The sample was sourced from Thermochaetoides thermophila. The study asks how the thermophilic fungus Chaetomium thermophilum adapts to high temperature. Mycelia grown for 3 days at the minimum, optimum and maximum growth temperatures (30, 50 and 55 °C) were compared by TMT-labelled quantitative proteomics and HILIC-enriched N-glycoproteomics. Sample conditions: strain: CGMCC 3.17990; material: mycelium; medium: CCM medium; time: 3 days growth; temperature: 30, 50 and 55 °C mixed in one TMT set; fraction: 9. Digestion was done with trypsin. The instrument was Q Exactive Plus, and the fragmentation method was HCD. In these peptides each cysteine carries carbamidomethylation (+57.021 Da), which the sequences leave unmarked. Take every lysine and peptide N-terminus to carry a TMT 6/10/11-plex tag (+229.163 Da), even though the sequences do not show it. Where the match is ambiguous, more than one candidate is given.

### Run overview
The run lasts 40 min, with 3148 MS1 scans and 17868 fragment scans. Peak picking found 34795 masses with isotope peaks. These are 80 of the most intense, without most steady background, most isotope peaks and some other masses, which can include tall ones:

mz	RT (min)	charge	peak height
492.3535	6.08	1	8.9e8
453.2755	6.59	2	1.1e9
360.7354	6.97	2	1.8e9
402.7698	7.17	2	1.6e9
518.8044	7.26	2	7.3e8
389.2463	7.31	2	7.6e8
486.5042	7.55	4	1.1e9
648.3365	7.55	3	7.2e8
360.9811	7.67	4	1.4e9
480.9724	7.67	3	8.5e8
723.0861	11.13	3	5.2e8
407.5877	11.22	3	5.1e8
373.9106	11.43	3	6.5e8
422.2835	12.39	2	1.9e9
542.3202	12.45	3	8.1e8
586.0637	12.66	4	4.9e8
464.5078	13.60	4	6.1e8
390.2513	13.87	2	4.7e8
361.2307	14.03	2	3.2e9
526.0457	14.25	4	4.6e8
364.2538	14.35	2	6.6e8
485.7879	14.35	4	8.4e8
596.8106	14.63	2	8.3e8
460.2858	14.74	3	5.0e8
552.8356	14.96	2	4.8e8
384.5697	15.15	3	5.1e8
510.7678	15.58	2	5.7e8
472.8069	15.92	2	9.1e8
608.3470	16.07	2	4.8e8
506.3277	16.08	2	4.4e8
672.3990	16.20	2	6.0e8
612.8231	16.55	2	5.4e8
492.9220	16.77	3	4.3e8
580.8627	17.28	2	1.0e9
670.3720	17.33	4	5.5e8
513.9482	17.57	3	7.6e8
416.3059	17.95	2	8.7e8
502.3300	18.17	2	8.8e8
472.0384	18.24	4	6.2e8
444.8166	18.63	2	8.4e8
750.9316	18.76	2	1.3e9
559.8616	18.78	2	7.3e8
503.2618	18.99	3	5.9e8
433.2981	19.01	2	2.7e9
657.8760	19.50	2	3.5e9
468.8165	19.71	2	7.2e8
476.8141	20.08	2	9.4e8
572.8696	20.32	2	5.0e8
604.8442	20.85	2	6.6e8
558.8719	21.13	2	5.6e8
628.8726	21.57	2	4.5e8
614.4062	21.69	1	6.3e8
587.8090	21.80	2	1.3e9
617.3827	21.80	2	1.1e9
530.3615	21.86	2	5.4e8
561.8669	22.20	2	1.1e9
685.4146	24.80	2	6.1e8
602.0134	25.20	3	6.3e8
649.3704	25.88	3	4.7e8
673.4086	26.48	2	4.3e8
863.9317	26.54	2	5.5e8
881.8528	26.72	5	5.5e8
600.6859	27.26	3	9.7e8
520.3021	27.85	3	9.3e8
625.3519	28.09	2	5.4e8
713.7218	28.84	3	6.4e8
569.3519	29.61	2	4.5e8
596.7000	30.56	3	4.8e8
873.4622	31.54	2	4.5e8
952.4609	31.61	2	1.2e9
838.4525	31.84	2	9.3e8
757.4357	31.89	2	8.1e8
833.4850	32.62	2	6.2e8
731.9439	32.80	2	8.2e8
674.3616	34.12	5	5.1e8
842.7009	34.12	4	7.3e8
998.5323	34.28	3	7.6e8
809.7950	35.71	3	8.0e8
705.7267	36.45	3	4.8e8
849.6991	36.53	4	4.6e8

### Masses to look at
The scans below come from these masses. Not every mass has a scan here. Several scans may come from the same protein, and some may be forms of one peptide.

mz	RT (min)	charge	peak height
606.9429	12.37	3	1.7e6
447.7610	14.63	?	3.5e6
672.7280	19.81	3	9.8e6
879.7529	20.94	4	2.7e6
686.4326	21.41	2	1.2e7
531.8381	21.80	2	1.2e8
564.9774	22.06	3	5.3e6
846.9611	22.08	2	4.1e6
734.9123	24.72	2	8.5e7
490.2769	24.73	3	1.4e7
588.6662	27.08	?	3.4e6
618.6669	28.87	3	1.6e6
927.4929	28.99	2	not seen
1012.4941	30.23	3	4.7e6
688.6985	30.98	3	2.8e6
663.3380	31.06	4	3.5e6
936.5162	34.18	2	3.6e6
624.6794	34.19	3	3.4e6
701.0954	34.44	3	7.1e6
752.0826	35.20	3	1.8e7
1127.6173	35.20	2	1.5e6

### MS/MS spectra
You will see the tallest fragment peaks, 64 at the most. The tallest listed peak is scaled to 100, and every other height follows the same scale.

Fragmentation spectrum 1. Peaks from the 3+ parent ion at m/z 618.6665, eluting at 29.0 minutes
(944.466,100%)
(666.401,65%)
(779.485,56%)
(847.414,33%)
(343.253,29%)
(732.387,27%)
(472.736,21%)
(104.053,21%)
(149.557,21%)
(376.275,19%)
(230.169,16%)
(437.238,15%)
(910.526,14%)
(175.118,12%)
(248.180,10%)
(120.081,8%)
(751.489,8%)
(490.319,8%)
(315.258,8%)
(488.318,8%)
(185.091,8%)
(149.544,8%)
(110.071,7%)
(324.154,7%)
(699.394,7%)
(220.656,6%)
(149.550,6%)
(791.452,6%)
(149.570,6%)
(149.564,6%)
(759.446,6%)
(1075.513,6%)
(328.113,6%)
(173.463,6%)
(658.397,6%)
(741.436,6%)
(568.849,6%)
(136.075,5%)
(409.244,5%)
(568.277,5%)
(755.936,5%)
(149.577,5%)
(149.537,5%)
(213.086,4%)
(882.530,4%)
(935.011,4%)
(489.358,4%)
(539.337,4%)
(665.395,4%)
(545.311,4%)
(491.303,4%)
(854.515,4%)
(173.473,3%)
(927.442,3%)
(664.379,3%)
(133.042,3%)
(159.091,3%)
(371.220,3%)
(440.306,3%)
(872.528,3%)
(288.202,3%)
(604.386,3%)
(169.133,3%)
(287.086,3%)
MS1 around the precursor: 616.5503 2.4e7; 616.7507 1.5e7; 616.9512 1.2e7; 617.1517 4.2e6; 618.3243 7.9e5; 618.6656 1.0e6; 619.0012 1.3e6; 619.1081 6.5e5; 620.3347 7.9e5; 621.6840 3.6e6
Ion assignments:
104.05	immonium M
175.12	y_1
185.09	internal-PD-CO
213.09	internal-PD
230.17	tag ion
288.20	y_2
315.26	a_1
324.15	internal-PPE
328.11	internal-PDD
343.25	b_1
437.24	internal-PPEL
440.31	b_2
472.74	y_8^2
488.32	y_4
568.28	internal-PPELM
666.40	b_4
732.39	y_6
751.49	a_5
779.49	b_5
847.41	y_7
882.53	a_6
910.53	b_6
927.44	y_8-NH3
944.47	y_8
1075.51	y_9
Match: IPPELMPDDETVLR - 99%
From: Zn(2)-C6 fungal-type domain-containing protein (CTHT_0054920, G0SBV4, Chaetomium thermophilum)

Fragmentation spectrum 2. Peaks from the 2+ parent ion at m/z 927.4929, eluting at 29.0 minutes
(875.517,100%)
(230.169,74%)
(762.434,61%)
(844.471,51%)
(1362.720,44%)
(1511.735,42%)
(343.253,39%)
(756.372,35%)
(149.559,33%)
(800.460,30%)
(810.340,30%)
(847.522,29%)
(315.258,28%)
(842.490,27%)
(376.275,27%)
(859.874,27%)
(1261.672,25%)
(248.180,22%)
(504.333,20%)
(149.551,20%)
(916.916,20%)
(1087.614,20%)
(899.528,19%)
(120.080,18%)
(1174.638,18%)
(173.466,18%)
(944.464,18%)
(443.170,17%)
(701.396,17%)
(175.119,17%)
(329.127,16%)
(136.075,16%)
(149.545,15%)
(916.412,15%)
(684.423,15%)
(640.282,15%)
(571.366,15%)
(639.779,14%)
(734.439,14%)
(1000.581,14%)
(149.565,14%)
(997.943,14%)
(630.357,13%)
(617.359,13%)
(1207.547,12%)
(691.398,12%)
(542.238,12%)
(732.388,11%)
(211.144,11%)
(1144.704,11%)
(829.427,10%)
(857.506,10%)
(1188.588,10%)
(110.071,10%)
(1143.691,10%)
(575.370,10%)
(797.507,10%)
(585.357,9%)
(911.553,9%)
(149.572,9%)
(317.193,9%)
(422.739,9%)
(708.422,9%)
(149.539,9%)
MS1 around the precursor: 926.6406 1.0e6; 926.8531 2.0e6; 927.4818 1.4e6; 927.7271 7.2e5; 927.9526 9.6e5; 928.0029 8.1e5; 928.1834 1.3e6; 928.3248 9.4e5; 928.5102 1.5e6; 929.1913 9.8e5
Same neutral mass as scan 1, at another charge and at about the same time. Shared peaks include that scan's b_1, y_1, y_6 and y_8.
Ion assignments:
175.12	y_1
230.17	tag ion
315.26	a_1
343.25	b_1
617.36	y_5
732.39	y_6
756.37	y_13^2
944.46	y_8
1188.59	y_10
1511.74	y_13
Match: IPPELMPDDETVLR - 90%
From: Zn(2)-C6 fungal-type domain-containing protein (CTHT_0054920, G0SBV4, Chaetomium thermophilum)
Looks chimeric with: GANIVLNYTSPSSTPLASSLAQK/3 at m/z 926.51, with y_1 376.28, y_2 504.33, y_3 575.37, b_4 585.36, b_5 684.42, b_6 797.51, b_7 911.55, y_9 1143.69

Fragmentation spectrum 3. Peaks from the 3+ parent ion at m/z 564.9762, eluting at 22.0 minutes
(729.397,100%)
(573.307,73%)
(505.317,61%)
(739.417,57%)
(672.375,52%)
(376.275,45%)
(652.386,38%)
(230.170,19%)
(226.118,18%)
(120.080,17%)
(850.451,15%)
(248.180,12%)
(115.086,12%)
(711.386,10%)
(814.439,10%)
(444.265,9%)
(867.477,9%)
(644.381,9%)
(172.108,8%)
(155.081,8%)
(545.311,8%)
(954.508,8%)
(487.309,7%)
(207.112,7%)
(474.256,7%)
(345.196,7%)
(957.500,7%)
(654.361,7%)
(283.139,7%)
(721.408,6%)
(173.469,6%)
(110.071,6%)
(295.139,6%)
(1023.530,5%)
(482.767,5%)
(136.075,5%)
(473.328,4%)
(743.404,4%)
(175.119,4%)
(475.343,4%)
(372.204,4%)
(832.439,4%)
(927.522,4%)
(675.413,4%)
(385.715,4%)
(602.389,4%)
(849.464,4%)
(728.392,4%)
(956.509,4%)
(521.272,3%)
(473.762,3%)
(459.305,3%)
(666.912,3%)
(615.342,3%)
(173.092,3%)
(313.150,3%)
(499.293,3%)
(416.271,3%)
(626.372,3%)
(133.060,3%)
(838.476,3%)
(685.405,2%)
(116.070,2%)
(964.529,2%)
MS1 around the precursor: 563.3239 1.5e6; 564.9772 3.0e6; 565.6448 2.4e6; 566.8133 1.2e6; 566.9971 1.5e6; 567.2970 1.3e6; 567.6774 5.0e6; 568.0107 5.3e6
Ion assignments:
120.08	immonium F
155.08	internal-GP
226.12	internal-PQ
230.17	tag ion
283.14	internal-GPQ
295.14	internal-PQS-H2O
313.15	internal-PQS
345.20	b_1
376.28	y_1
416.27	a_2
444.27	b_2
473.76	y_6-H2O^2
474.26	y_6-NH3^2
482.77	y_6^2
487.31	y_2-H2O
505.32	y_2
545.31	a_3
573.31	b_3
644.38	a_4
652.39	y_3
654.36	b_4-H2O
672.38	b_4
711.39	b_5-H2O
721.41	y_4-H2O
729.40	b_5
739.42	y_4
849.46	y_5-H2O
850.45	y_5-NH3
867.48	y_5
954.51	b_7
964.53	y_6
1023.53	b_8-H2O
Match: DVEVGPQSFEK - 99%
From: non-specific serine/threonine protein kinase (CTHT_0005670, G0RY73, Chaetomium thermophilum)

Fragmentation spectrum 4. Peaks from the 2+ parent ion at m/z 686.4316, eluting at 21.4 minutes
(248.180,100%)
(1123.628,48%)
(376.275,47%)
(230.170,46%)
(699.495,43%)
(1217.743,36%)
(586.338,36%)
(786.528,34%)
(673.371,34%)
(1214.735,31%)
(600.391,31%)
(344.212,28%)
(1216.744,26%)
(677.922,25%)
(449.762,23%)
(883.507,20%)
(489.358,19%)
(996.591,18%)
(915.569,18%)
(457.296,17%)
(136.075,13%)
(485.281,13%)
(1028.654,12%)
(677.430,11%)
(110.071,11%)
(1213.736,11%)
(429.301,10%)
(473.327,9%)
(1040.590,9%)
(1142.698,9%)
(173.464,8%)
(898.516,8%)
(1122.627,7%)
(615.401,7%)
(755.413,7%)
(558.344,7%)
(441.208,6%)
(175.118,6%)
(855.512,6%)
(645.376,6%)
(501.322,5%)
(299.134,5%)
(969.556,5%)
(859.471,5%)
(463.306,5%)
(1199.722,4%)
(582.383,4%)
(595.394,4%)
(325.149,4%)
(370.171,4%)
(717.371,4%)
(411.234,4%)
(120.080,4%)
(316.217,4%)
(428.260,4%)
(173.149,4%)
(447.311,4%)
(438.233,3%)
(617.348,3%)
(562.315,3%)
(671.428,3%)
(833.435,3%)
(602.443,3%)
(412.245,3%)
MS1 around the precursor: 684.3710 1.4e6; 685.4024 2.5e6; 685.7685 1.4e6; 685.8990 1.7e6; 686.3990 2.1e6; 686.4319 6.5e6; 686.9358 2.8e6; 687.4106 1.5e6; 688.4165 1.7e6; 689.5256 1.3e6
Ion assignments:
230.17	tag ion
316.22	a_1
344.21	b_1
376.28	y_1
429.30	a_2
457.30	b_2
489.36	y_2
558.34	a_3
586.34	b_3
602.44	y_3
645.38	a_4
673.37	b_4
677.43	parent-H2O^2
677.92	parent-NH3^2
699.50	y_4
786.53	y_5
855.51	a_6
883.51	b_6
915.57	y_6
996.59	b_7
1028.65	y_7
Match: NLESPIIK - 99%
From: Serine-threonine protein kinase-like protein (CTHT_0071600, G0SFP5, Chaetomium thermophilum)

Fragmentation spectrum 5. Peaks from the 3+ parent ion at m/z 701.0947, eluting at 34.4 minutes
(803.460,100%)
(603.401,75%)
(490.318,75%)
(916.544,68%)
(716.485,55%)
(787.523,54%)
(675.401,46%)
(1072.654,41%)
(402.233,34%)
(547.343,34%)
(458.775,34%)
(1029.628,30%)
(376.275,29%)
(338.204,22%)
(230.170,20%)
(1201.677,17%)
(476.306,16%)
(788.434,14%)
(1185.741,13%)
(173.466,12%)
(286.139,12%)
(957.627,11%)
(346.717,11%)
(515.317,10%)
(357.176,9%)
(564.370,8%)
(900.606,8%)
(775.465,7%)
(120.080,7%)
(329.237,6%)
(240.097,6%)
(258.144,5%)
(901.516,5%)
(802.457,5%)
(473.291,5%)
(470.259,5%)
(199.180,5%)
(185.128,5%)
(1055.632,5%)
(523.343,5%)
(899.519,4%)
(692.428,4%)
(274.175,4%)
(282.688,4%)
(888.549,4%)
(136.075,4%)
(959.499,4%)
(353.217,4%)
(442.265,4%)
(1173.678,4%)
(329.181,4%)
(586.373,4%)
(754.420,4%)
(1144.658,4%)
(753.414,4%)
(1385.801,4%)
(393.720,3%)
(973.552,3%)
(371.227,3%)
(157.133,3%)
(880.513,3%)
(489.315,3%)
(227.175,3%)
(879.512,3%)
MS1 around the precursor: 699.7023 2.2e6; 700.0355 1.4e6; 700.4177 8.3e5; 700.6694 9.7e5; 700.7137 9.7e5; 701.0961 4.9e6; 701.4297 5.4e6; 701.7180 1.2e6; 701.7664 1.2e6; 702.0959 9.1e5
Ion assignments:
120.08	immonium F
157.13	internal-LA-CO
185.13	internal-LA
199.18	internal-LL-CO
227.18	internal-LL
230.17	tag ion
286.14	internal-LN(+0.98)G
329.24	b_1
357.18	internal-N(+0.98)GLA
376.28	y_1
470.26	internal-QLLN(+0.98)
473.29	y_2-NH3
476.31	b_2
490.32	y_2
547.34	b_3
586.37	y_3-NH3
603.40	y_3
675.40	b_4
716.49	y_4
775.47	a_5
787.52	y_5
803.46	b_5
888.55	a_6
899.52	b_6-NH3
900.61	y_6
916.54	b_6
957.63	y_7
1029.63	b_7
1055.63	y_8-NH3
1072.65	y_8
1144.66	b_8
1173.68	a_9
1185.74	y_9
1201.68	b_9
1385.80	b_11
Match: VFAQQLLN(+0.98)GLALLNK - 99%
From: Serine-threonine protein kinase-like protein (CTHT_0071600, G0SFP5, Chaetomium thermophilum)

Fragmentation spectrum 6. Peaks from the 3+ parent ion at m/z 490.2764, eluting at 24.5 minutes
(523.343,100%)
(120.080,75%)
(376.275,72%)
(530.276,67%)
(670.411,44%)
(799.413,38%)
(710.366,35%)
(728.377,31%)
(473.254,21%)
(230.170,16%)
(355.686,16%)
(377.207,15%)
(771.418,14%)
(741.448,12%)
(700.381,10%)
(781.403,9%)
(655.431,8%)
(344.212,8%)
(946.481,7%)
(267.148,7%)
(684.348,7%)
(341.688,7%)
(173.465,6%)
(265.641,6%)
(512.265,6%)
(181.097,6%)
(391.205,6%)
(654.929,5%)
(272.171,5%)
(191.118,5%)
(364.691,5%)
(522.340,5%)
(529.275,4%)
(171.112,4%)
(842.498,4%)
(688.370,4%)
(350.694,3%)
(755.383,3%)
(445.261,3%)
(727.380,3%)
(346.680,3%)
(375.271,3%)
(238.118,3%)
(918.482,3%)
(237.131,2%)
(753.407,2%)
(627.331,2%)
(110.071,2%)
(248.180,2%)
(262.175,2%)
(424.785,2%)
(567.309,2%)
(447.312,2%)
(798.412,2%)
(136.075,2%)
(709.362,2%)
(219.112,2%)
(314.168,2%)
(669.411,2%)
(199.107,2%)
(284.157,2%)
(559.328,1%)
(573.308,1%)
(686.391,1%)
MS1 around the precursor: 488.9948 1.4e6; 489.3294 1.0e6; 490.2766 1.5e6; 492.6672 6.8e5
Ion assignments:
120.08	immonium F
171.11	internal-PT-CO
181.10	internal-PT-H2O
191.12	internal-AF-CO
199.11	internal-PT
219.11	internal-AF
230.17	tag ion
262.18	y_2^2
344.21	b_1
376.28	y_1
445.26	a_2
473.25	b_2
512.27	b_3-H2O
523.34	y_2
530.28	b_3
627.33	b_4
670.41	y_3
700.38	a_5
710.37	b_5-H2O
728.38	b_5
741.45	y_4
771.42	a_6
781.40	b_6-H2O
799.41	b_6
842.50	y_5
918.48	a_7
946.48	b_7
Match: NEGPTAFFK - 99%
From: Mitochondrial carrier protein (CTHT_0007260, G0RYM9, Chaetomium thermophilum)

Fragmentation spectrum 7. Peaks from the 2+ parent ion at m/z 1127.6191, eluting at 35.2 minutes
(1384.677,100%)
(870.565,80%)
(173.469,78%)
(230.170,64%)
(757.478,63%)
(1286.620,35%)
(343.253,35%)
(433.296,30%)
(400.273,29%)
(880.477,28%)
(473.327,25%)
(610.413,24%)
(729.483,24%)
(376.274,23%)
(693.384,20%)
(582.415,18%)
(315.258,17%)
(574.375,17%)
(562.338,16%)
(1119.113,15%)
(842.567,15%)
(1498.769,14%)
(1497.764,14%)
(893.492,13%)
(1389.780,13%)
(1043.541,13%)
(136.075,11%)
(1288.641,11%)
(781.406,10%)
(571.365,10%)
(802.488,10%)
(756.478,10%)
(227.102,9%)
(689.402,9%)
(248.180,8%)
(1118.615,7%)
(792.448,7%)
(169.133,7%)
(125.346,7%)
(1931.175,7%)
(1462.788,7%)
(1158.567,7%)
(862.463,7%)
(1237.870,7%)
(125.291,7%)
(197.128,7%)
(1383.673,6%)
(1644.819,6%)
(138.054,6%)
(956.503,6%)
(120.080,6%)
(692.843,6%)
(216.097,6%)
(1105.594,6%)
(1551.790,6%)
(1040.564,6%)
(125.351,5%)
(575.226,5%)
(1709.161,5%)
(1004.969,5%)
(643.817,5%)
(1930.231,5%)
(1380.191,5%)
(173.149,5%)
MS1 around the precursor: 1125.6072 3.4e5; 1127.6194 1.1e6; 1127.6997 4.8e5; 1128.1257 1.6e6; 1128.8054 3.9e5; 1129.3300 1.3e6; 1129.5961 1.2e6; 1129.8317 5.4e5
Ion assignments:
120.08	immonium F
230.17	tag ion
315.26	a_1
343.25	b_1
376.27	y_1
400.27	b_2
433.30	y_2
562.34	y_3
582.42	a_4
610.41	b_4
692.84	y_10^2
693.38	y_4
729.48	a_5
757.48	b_5
792.45	y_5
842.57	a_6
870.57	b_6
893.49	y_6
956.50	y_15^2
1040.56	y_7
1118.62	parent-H2O^2
1119.11	parent-NH3^2
1384.68	y_10
1462.79	b_11
1497.76	y_11
1498.77	y_11 M+1
1644.82	y_12
Match: IGPLFLPCSFTVMEGK - 99%
From: DNA damage-inducible protein 1 (CTHT_0029630, G0S8E8, Chaetomium thermophilum)

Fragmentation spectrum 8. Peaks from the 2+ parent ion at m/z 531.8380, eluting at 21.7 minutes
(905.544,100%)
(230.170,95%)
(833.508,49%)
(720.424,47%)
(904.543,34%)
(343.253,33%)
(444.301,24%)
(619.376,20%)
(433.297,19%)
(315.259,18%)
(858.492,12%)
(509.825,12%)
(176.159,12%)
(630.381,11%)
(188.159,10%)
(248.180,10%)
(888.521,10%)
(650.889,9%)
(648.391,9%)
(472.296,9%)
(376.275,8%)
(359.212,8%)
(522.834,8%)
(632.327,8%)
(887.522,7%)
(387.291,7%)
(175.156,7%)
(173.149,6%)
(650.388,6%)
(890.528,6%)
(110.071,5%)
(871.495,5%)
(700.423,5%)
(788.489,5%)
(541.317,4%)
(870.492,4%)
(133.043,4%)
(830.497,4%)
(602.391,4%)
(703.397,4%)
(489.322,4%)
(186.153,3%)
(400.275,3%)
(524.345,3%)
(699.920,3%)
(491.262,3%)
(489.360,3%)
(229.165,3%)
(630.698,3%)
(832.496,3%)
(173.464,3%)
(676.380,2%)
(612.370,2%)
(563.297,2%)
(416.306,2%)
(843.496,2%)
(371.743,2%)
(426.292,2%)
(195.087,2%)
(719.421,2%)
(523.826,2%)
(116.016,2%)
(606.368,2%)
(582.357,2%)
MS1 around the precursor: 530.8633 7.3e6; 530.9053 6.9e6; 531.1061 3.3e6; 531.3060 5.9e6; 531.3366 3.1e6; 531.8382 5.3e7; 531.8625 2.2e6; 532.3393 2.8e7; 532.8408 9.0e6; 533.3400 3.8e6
Ion assignments: nothing assigned
Match: unassigned

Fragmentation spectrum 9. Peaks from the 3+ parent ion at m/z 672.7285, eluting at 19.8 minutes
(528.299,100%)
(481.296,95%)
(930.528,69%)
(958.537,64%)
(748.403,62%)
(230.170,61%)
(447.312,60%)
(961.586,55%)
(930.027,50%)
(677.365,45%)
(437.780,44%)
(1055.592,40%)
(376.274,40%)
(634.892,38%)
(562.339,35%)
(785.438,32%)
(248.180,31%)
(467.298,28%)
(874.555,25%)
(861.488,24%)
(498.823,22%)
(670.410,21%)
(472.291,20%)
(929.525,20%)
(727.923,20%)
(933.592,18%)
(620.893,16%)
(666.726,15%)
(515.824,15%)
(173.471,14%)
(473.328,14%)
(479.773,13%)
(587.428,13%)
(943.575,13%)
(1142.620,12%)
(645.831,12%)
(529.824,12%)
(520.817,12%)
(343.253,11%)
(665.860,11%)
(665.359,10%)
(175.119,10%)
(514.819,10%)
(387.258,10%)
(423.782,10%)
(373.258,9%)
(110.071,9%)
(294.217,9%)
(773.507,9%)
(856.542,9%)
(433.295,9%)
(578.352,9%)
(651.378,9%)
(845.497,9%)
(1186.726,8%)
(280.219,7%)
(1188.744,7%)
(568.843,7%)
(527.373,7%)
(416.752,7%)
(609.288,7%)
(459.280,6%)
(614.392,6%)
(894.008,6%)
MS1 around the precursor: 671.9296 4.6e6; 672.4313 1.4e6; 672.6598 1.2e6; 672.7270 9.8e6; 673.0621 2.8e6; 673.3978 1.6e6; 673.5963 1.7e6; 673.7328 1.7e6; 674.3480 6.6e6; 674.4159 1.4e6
Ion assignments:
230.17	tag ion
294.22	b_1^2
376.27	y_1
387.26	b_2^2
437.78	b_3^2
447.31	y_2
472.29	b_4-H2O^2
479.77	y_7^2
481.30	b_4^2
520.82	b_5-H2O^2
528.30	y_8^2
529.82	b_5^2
562.34	y_3
578.35	b_6^2
587.43	b_1
609.29	internal-PPLADD
634.89	b_7^2
666.73	parent-H2O^3
670.41	b_8^2
677.37	y_4
727.92	b_9^2
748.40	y_5
773.51	b_2
785.44	b_10^2
856.54	b_3-H2O
861.49	y_6
874.56	b_3
933.59	a_4
943.58	b_4-H2O
958.54	y_7
961.59	b_4
1055.59	y_8
1142.62	y_9
Match: KWTSPPLADDAK - 99%
From: Apurinic-apyrimidinic endonuclease 1 (CTHT_0067280, G0SGR4, Chaetomium thermophilum)

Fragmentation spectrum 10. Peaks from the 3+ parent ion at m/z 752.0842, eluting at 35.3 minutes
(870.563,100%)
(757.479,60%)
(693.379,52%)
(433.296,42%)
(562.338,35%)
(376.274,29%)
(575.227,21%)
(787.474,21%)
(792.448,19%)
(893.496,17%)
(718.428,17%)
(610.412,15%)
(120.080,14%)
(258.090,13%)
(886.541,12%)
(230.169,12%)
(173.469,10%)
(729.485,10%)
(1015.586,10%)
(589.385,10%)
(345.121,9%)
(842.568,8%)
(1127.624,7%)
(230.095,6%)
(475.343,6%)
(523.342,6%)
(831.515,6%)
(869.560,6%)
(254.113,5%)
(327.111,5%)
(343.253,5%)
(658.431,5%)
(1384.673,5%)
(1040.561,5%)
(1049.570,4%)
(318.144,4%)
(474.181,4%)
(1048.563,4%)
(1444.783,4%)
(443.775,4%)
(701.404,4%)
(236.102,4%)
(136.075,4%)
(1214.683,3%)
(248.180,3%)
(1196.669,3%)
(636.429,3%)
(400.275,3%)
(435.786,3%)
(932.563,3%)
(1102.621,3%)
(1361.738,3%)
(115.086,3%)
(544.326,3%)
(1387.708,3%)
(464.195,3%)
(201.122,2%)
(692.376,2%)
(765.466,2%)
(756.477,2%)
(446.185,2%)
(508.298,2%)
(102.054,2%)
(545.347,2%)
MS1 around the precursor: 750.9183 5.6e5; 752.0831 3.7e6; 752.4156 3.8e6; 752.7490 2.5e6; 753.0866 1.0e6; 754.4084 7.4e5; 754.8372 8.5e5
Same neutral mass as scan 7, in a different charge state and at about the same time. Recurring here: that scan's y_1, y_2, y_3, y_4, y_5, y_6, y_7 and y_10.
Ion assignments:
102.05	immonium E
120.08	immonium F
201.12	internal-TV
230.10	internal-PC-CO
230.17	tag ion
258.09	internal-PC
327.11	internal-PCS-H2O
343.25	b_1
345.12	internal-PCS
376.27	y_1
400.28	b_2
433.30	y_2
544.33	y_3-H2O
562.34	y_3
610.41	b_4
693.38	y_4
729.49	a_5
757.48	b_5
792.45	y_5
842.57	a_6
870.56	b_6
893.50	y_6
1040.56	y_7
1127.62	parent^2
1196.67	b_9-H2O
1214.68	b_9
1361.74	b_10
1384.67	y_10
1444.78	b_11-H2O
Match: IGPLFLPCSFTVMEGK - 99%
From: DNA damage-inducible protein 1 (CTHT_0029630, G0S8E8, Chaetomium thermophilum)

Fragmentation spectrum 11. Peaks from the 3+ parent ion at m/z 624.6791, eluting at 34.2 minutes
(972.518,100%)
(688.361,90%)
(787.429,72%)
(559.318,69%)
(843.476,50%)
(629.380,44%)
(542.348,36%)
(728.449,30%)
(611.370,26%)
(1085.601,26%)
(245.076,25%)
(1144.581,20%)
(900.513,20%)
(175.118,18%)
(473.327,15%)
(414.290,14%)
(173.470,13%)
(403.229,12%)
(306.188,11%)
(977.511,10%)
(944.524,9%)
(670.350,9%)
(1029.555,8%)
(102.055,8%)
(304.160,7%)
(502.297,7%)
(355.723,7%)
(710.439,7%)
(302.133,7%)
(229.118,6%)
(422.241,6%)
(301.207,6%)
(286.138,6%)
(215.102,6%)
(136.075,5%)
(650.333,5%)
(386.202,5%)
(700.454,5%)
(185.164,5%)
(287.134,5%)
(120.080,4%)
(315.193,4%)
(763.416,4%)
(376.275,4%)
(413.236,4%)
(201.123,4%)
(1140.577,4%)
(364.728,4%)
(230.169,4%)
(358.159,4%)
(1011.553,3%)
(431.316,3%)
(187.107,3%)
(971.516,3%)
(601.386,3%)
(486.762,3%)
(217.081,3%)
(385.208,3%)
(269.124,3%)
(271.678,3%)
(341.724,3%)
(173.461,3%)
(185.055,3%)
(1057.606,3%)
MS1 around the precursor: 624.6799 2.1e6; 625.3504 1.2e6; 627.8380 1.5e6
Ion assignments:
102.06	immonium E
175.12	y_1
187.11	internal-SV
201.12	internal-VE-CO
215.10	internal-VD
217.08	internal-DE-CO
229.12	internal-VE
230.17	tag ion
245.08	internal-DE
286.14	internal-VEG
287.13	y_2-NH3
301.21	b_1
302.13	internal-SVD
304.16	y_2
358.16	internal-DEL
385.21	internal-VEGV
386.20	y_3-NH3
403.23	y_3
414.29	b_2
502.30	y_4
542.35	b_3
559.32	y_5
601.39	a_4
611.37	b_4-H2O
629.38	b_4
670.35	y_6-H2O
688.36	y_6
700.45	a_5
710.44	b_5-H2O
728.45	b_5
787.43	y_7
843.48	b_6
900.51	y_8
944.52	a_7
972.52	b_7
1011.55	y_9-H2O
1029.56	y_9
1057.61	a_8
1085.60	b_8
1144.58	y_10
Match: ALQSVDELVEGVVER - 99%
From: Arylsulfatase (CTHT_0047660, G0SAT2, Chaetomium thermophilum)
Looks chimeric with: EYQIVDYFLPK/3 at m/z 625.02, with y_1 376.28, y_2 473.33, b_3 650.33, b_4 763.42, b_6 977.51, b_7 1140.58

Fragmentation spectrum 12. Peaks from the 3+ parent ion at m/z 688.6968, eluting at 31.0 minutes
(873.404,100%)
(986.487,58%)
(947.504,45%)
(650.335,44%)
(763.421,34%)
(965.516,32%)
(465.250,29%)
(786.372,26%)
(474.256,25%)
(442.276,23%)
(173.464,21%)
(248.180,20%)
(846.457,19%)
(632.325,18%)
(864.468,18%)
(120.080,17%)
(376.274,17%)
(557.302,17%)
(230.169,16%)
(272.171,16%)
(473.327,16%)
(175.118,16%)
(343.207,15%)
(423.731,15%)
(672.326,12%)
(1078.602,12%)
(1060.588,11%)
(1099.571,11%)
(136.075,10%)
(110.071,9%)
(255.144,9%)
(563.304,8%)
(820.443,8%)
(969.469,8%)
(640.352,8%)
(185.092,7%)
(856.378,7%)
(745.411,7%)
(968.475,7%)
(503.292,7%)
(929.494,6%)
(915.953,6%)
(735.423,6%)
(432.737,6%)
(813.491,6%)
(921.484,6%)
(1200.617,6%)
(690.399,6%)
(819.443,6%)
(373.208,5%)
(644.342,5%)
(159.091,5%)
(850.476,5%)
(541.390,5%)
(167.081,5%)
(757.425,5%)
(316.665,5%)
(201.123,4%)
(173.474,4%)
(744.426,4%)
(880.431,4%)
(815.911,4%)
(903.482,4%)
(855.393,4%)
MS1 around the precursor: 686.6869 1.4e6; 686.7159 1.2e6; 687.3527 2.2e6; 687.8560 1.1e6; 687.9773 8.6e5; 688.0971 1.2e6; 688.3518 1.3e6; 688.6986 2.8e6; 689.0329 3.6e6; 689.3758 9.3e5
Ion assignments:
175.12	y_1
201.12	internal-SL
230.17	tag ion
255.14	y_2-NH3
272.17	y_2
343.21	y_3
442.28	y_4
557.30	y_5
563.30	b_3
632.33	b_4-H2O
650.34	b_4
672.33	y_6
735.42	a_5
745.41	b_5-H2O
763.42	b_5
786.37	y_7
846.46	b_6-H2O
855.39	y_8-H2O
856.38	y_8-NH3
864.47	b_6
873.40	y_8
947.50	b_7-H2O
965.52	b_7
968.48	y_9-H2O
969.47	y_9-NH3
986.49	y_9
1060.59	b_8-H2O
1078.60	b_8
1099.57	y_10
1200.62	y_11
Match: TMTSLTTLLSNDDVAPR - 99%
From: ABC transporter domain-containing protein (CTHT_0010880, G0S0Q6, Chaetomium thermophilum)

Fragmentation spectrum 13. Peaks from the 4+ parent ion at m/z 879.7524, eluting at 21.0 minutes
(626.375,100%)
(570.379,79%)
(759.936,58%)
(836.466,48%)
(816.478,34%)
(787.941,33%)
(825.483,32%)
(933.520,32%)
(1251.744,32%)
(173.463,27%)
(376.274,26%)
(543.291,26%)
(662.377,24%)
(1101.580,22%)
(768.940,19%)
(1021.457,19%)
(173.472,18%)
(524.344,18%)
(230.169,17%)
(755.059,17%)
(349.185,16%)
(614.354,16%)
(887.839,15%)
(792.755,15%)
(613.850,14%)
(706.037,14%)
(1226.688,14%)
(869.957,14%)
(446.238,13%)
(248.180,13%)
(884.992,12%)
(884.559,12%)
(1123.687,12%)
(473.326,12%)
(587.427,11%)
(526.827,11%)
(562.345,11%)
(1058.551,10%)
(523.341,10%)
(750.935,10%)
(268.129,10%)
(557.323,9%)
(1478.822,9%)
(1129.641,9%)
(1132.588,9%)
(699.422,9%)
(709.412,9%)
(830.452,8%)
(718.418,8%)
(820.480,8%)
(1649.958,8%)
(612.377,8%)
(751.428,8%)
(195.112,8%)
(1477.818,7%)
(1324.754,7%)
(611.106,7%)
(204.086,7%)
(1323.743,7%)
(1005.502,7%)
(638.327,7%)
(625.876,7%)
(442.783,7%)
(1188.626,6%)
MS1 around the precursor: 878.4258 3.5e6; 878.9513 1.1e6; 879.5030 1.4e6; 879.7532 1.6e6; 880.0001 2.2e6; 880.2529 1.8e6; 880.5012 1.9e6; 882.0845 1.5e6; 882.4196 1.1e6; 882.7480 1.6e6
Ion assignments:
195.11	internal-PP
230.17	tag ion
349.19	internal-PPPG
376.27	y_1
442.78	b_4^2
446.24	internal-PPPPG
473.33	y_2
526.83	b_6^2
543.29	internal-PPPPPG
562.35	b_7^2
570.38	y_3
587.43	b_1
613.85	y_9^2
614.35	y_9^2 M+1
626.38	b_8^2
662.38	y_10^2
699.42	y_4
709.41	b_10-H2O^2
718.42	b_10^2
759.94	b_11-H2O^2
768.94	b_11^2
787.94	y_13^2
816.48	b_12-H2O^2
825.48	b_12^2
836.47	y_14^2
884.56	b_4
884.99	y_15^2
933.52	y_6
1123.69	b_7
1129.64	y_8
1226.69	y_9
1251.74	b_8
1323.74	y_10
1324.75	y_10 M+1
1477.82	y_12
1478.82	y_12 M+1
1649.96	b_12
Match: KPAEPAAQPSTLPPPPPGPPPVYAEPPK as its M+1 isotope - 99%
From: Ysc84 actin-binding domain-containing protein (CTHT_0020290, G0S3A4, Chaetomium thermophilum)

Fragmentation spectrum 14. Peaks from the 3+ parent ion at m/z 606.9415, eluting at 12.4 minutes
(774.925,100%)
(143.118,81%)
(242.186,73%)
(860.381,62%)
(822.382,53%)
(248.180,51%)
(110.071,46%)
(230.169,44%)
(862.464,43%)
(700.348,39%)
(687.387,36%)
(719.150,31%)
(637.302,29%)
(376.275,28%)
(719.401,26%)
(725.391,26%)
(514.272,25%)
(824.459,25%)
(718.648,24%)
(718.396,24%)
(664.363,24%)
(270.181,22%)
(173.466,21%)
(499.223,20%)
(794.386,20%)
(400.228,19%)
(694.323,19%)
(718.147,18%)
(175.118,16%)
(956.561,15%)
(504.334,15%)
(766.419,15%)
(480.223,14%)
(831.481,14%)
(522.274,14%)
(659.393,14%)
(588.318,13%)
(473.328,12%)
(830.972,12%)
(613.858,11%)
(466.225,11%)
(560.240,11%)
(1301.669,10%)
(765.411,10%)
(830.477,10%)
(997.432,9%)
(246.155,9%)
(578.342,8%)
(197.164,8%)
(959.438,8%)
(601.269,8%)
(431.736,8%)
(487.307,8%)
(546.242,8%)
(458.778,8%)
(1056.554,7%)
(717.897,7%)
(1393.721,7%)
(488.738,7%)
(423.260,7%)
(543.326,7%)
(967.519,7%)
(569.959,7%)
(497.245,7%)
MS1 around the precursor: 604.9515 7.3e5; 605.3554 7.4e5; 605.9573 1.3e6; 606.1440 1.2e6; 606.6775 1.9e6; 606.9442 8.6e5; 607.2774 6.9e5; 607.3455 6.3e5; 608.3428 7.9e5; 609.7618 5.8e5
Ion assignments:
110.07	immonium H
175.12	y_1
230.17	tag ion
246.16	y_2
400.23	y_4
480.22	b_6^2
497.25	y_5-NH3
499.22	y_8^2
514.27	y_5
522.27	b_2
560.24	b_7^2
601.27	parent-NH3^3
637.30	b_3
694.32	b_4
700.35	y_6
794.39	a_5
822.38	b_5
860.38	y_7
959.44	b_6
997.43	y_8
Match: YEN(+0.98)GQHCWNGPAR - 99%
From: Glucosidase 2 subunit beta (CTHT_0046400, G0S9M2, Chaetomium thermophilum)

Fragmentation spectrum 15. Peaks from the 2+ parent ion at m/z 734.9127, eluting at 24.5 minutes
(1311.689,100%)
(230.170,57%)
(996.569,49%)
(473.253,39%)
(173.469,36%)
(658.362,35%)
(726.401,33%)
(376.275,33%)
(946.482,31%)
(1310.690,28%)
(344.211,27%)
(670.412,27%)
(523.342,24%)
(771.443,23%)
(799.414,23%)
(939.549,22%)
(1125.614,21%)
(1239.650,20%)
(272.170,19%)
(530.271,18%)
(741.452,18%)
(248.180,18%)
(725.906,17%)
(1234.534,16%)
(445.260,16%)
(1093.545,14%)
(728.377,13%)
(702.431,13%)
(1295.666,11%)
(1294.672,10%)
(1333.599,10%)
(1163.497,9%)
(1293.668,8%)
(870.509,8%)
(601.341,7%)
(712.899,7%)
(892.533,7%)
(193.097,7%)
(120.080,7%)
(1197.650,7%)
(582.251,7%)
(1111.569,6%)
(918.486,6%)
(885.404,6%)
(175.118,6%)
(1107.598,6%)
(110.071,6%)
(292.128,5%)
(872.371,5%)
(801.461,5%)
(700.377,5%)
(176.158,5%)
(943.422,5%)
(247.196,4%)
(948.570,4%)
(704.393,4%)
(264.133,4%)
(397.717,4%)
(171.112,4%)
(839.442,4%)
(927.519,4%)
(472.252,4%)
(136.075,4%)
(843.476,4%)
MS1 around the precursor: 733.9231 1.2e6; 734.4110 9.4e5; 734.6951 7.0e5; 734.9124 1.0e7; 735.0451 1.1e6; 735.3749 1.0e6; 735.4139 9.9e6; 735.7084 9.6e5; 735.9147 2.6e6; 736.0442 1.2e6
Same neutral mass as scan 6, at another charge and at about the same time. Recurring here: that scan's b_3, b_5, b_6, b_7, y_1, y_2, y_3 and y_4.
Ion assignments:
120.08	immonium F
230.17	tag ion
344.21	b_1
376.28	y_1
445.26	a_2
473.25	b_2
523.34	y_2
530.27	b_3
670.41	y_3
700.38	a_5
725.91	parent-H2O^2
726.40	parent-NH3^2
728.38	b_5
741.45	y_4
799.41	b_6
918.49	a_7
939.55	y_6
946.48	b_7
996.57	y_7
1093.55	b_8
1107.60	y_8-H2O
1125.61	y_8
Match: NEGPTAFFK - 99%
From: Mitochondrial carrier protein (CTHT_0007260, G0RYM9, Chaetomium thermophilum)

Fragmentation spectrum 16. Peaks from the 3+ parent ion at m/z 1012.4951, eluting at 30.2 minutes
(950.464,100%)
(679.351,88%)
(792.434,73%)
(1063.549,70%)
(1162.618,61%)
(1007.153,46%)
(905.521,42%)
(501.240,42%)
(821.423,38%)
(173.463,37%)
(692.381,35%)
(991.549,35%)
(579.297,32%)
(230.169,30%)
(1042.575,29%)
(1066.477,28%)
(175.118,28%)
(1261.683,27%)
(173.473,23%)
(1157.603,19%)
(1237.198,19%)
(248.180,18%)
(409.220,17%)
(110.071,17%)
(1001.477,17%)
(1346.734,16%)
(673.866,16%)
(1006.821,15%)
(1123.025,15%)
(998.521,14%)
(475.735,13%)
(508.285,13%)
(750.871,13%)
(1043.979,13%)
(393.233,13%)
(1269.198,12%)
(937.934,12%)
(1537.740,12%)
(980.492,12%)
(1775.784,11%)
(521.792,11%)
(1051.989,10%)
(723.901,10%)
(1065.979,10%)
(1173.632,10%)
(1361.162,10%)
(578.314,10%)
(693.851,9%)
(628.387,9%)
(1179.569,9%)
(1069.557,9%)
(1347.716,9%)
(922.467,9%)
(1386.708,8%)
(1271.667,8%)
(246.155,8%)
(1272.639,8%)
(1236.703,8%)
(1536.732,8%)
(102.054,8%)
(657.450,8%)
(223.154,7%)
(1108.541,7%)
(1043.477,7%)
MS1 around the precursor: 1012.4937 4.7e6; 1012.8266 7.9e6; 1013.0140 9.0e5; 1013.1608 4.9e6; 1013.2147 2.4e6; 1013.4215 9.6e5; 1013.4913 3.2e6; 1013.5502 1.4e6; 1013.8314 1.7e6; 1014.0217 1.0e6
Ion assignments:
102.05	immonium E
110.07	immonium H
175.12	y_1
230.17	tag ion
246.16	y_2
393.23	b_1
409.22	y_3
508.29	y_4
521.79	y_9^2
579.30	b_3
679.35	y_6
692.38	b_4
792.43	y_7
821.42	b_5
905.52	y_8
922.47	a_6
950.46	b_6
1006.82	parent-NH3^3
1007.15	parent-NH3^3 M+1
1042.58	y_9
1063.55	b_7
1065.98	b_16^2
1157.60	y_10
1162.62	b_8
1261.68	b_9
1536.73	b_11
1537.74	b_11 M+1
Match: YGELEELVVCDNNNDHLIGNVYAR - 99%
From: Putative splicing factor (CTHT_0056140, G0SC69, Chaetomium thermophilum)

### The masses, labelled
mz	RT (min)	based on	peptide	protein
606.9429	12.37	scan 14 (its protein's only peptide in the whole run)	YEN(+0.98)GQHCWNGPAR	Glucosidase 2 subunit beta (G0S9M2) (rests on one peptide)
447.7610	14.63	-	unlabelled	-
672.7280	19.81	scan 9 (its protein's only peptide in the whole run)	KWTSPPLADDAK	Apurinic-apyrimidinic endonuclease 1 (G0SGR4) (rests on one peptide)
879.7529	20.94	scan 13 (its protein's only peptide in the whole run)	KPAEPAAQPSTLPPPPPGPPPVYAEPPK as its M+1 isotope	Ysc84 actin-binding domain-containing protein (G0S3A4) (rests on one peptide)
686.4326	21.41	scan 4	NLESPIIK	Serine-threonine protein kinase-like protein (G0SFP5)
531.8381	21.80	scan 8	unlabelled	-
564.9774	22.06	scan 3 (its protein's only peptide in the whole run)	DVEVGPQSFEK	non-specific serine/threonine protein kinase (G0RY73) (rests on one peptide)
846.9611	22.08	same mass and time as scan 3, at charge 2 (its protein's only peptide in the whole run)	DVEVGPQSFEK	non-specific serine/threonine protein kinase (G0RY73) (rests on one peptide)
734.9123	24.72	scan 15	NEGPTAFFK	Mitochondrial carrier protein (G0RYM9)
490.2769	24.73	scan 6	NEGPTAFFK	Mitochondrial carrier protein (G0RYM9)
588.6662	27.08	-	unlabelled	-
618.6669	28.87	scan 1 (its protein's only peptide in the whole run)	IPPELMPDDETVLR	Zn(2)-C6 fungal-type domain-containing protein (G0SBV4) (rests on one peptide)
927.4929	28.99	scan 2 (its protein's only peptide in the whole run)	IPPELMPDDETVLR	Zn(2)-C6 fungal-type domain-containing protein (G0SBV4) (rests on one peptide)
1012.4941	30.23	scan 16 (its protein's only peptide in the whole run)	YGELEELVVCDNNNDHLIGNVYAR	Putative splicing factor (G0SC69) (rests on one peptide)
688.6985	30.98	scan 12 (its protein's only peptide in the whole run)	TMTSLTTLLSNDDVAPR	ABC transporter domain-containing protein (G0S0Q6) (rests on one peptide)
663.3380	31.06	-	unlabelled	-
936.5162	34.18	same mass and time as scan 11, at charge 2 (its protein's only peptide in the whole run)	ALQSVDELVEGVVER	Arylsulfatase (G0SAT2) (rests on one peptide)
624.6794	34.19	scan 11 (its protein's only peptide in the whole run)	ALQSVDELVEGVVER	Arylsulfatase (G0SAT2) (rests on one peptide)
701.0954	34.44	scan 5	VFAQQLLN(+0.98)GLALLNK	Serine-threonine protein kinase-like protein (G0SFP5)
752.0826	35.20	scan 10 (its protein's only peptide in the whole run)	IGPLFLPCSFTVMEGK	DNA damage-inducible protein 1 (G0S8E8) (rests on one peptide)
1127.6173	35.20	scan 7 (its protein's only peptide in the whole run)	IGPLFLPCSFTVMEGK	DNA damage-inducible protein 1 (G0S8E8) (rests on one peptide)

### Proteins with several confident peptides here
- Scans 4 and 5: 2 peptides of Serine-threonine protein kinase-like protein (CTHT_0071600, G0SFP5, Chaetomium thermophilum). These scans cover residues 536-550 and 567-574 of its 1016 residues.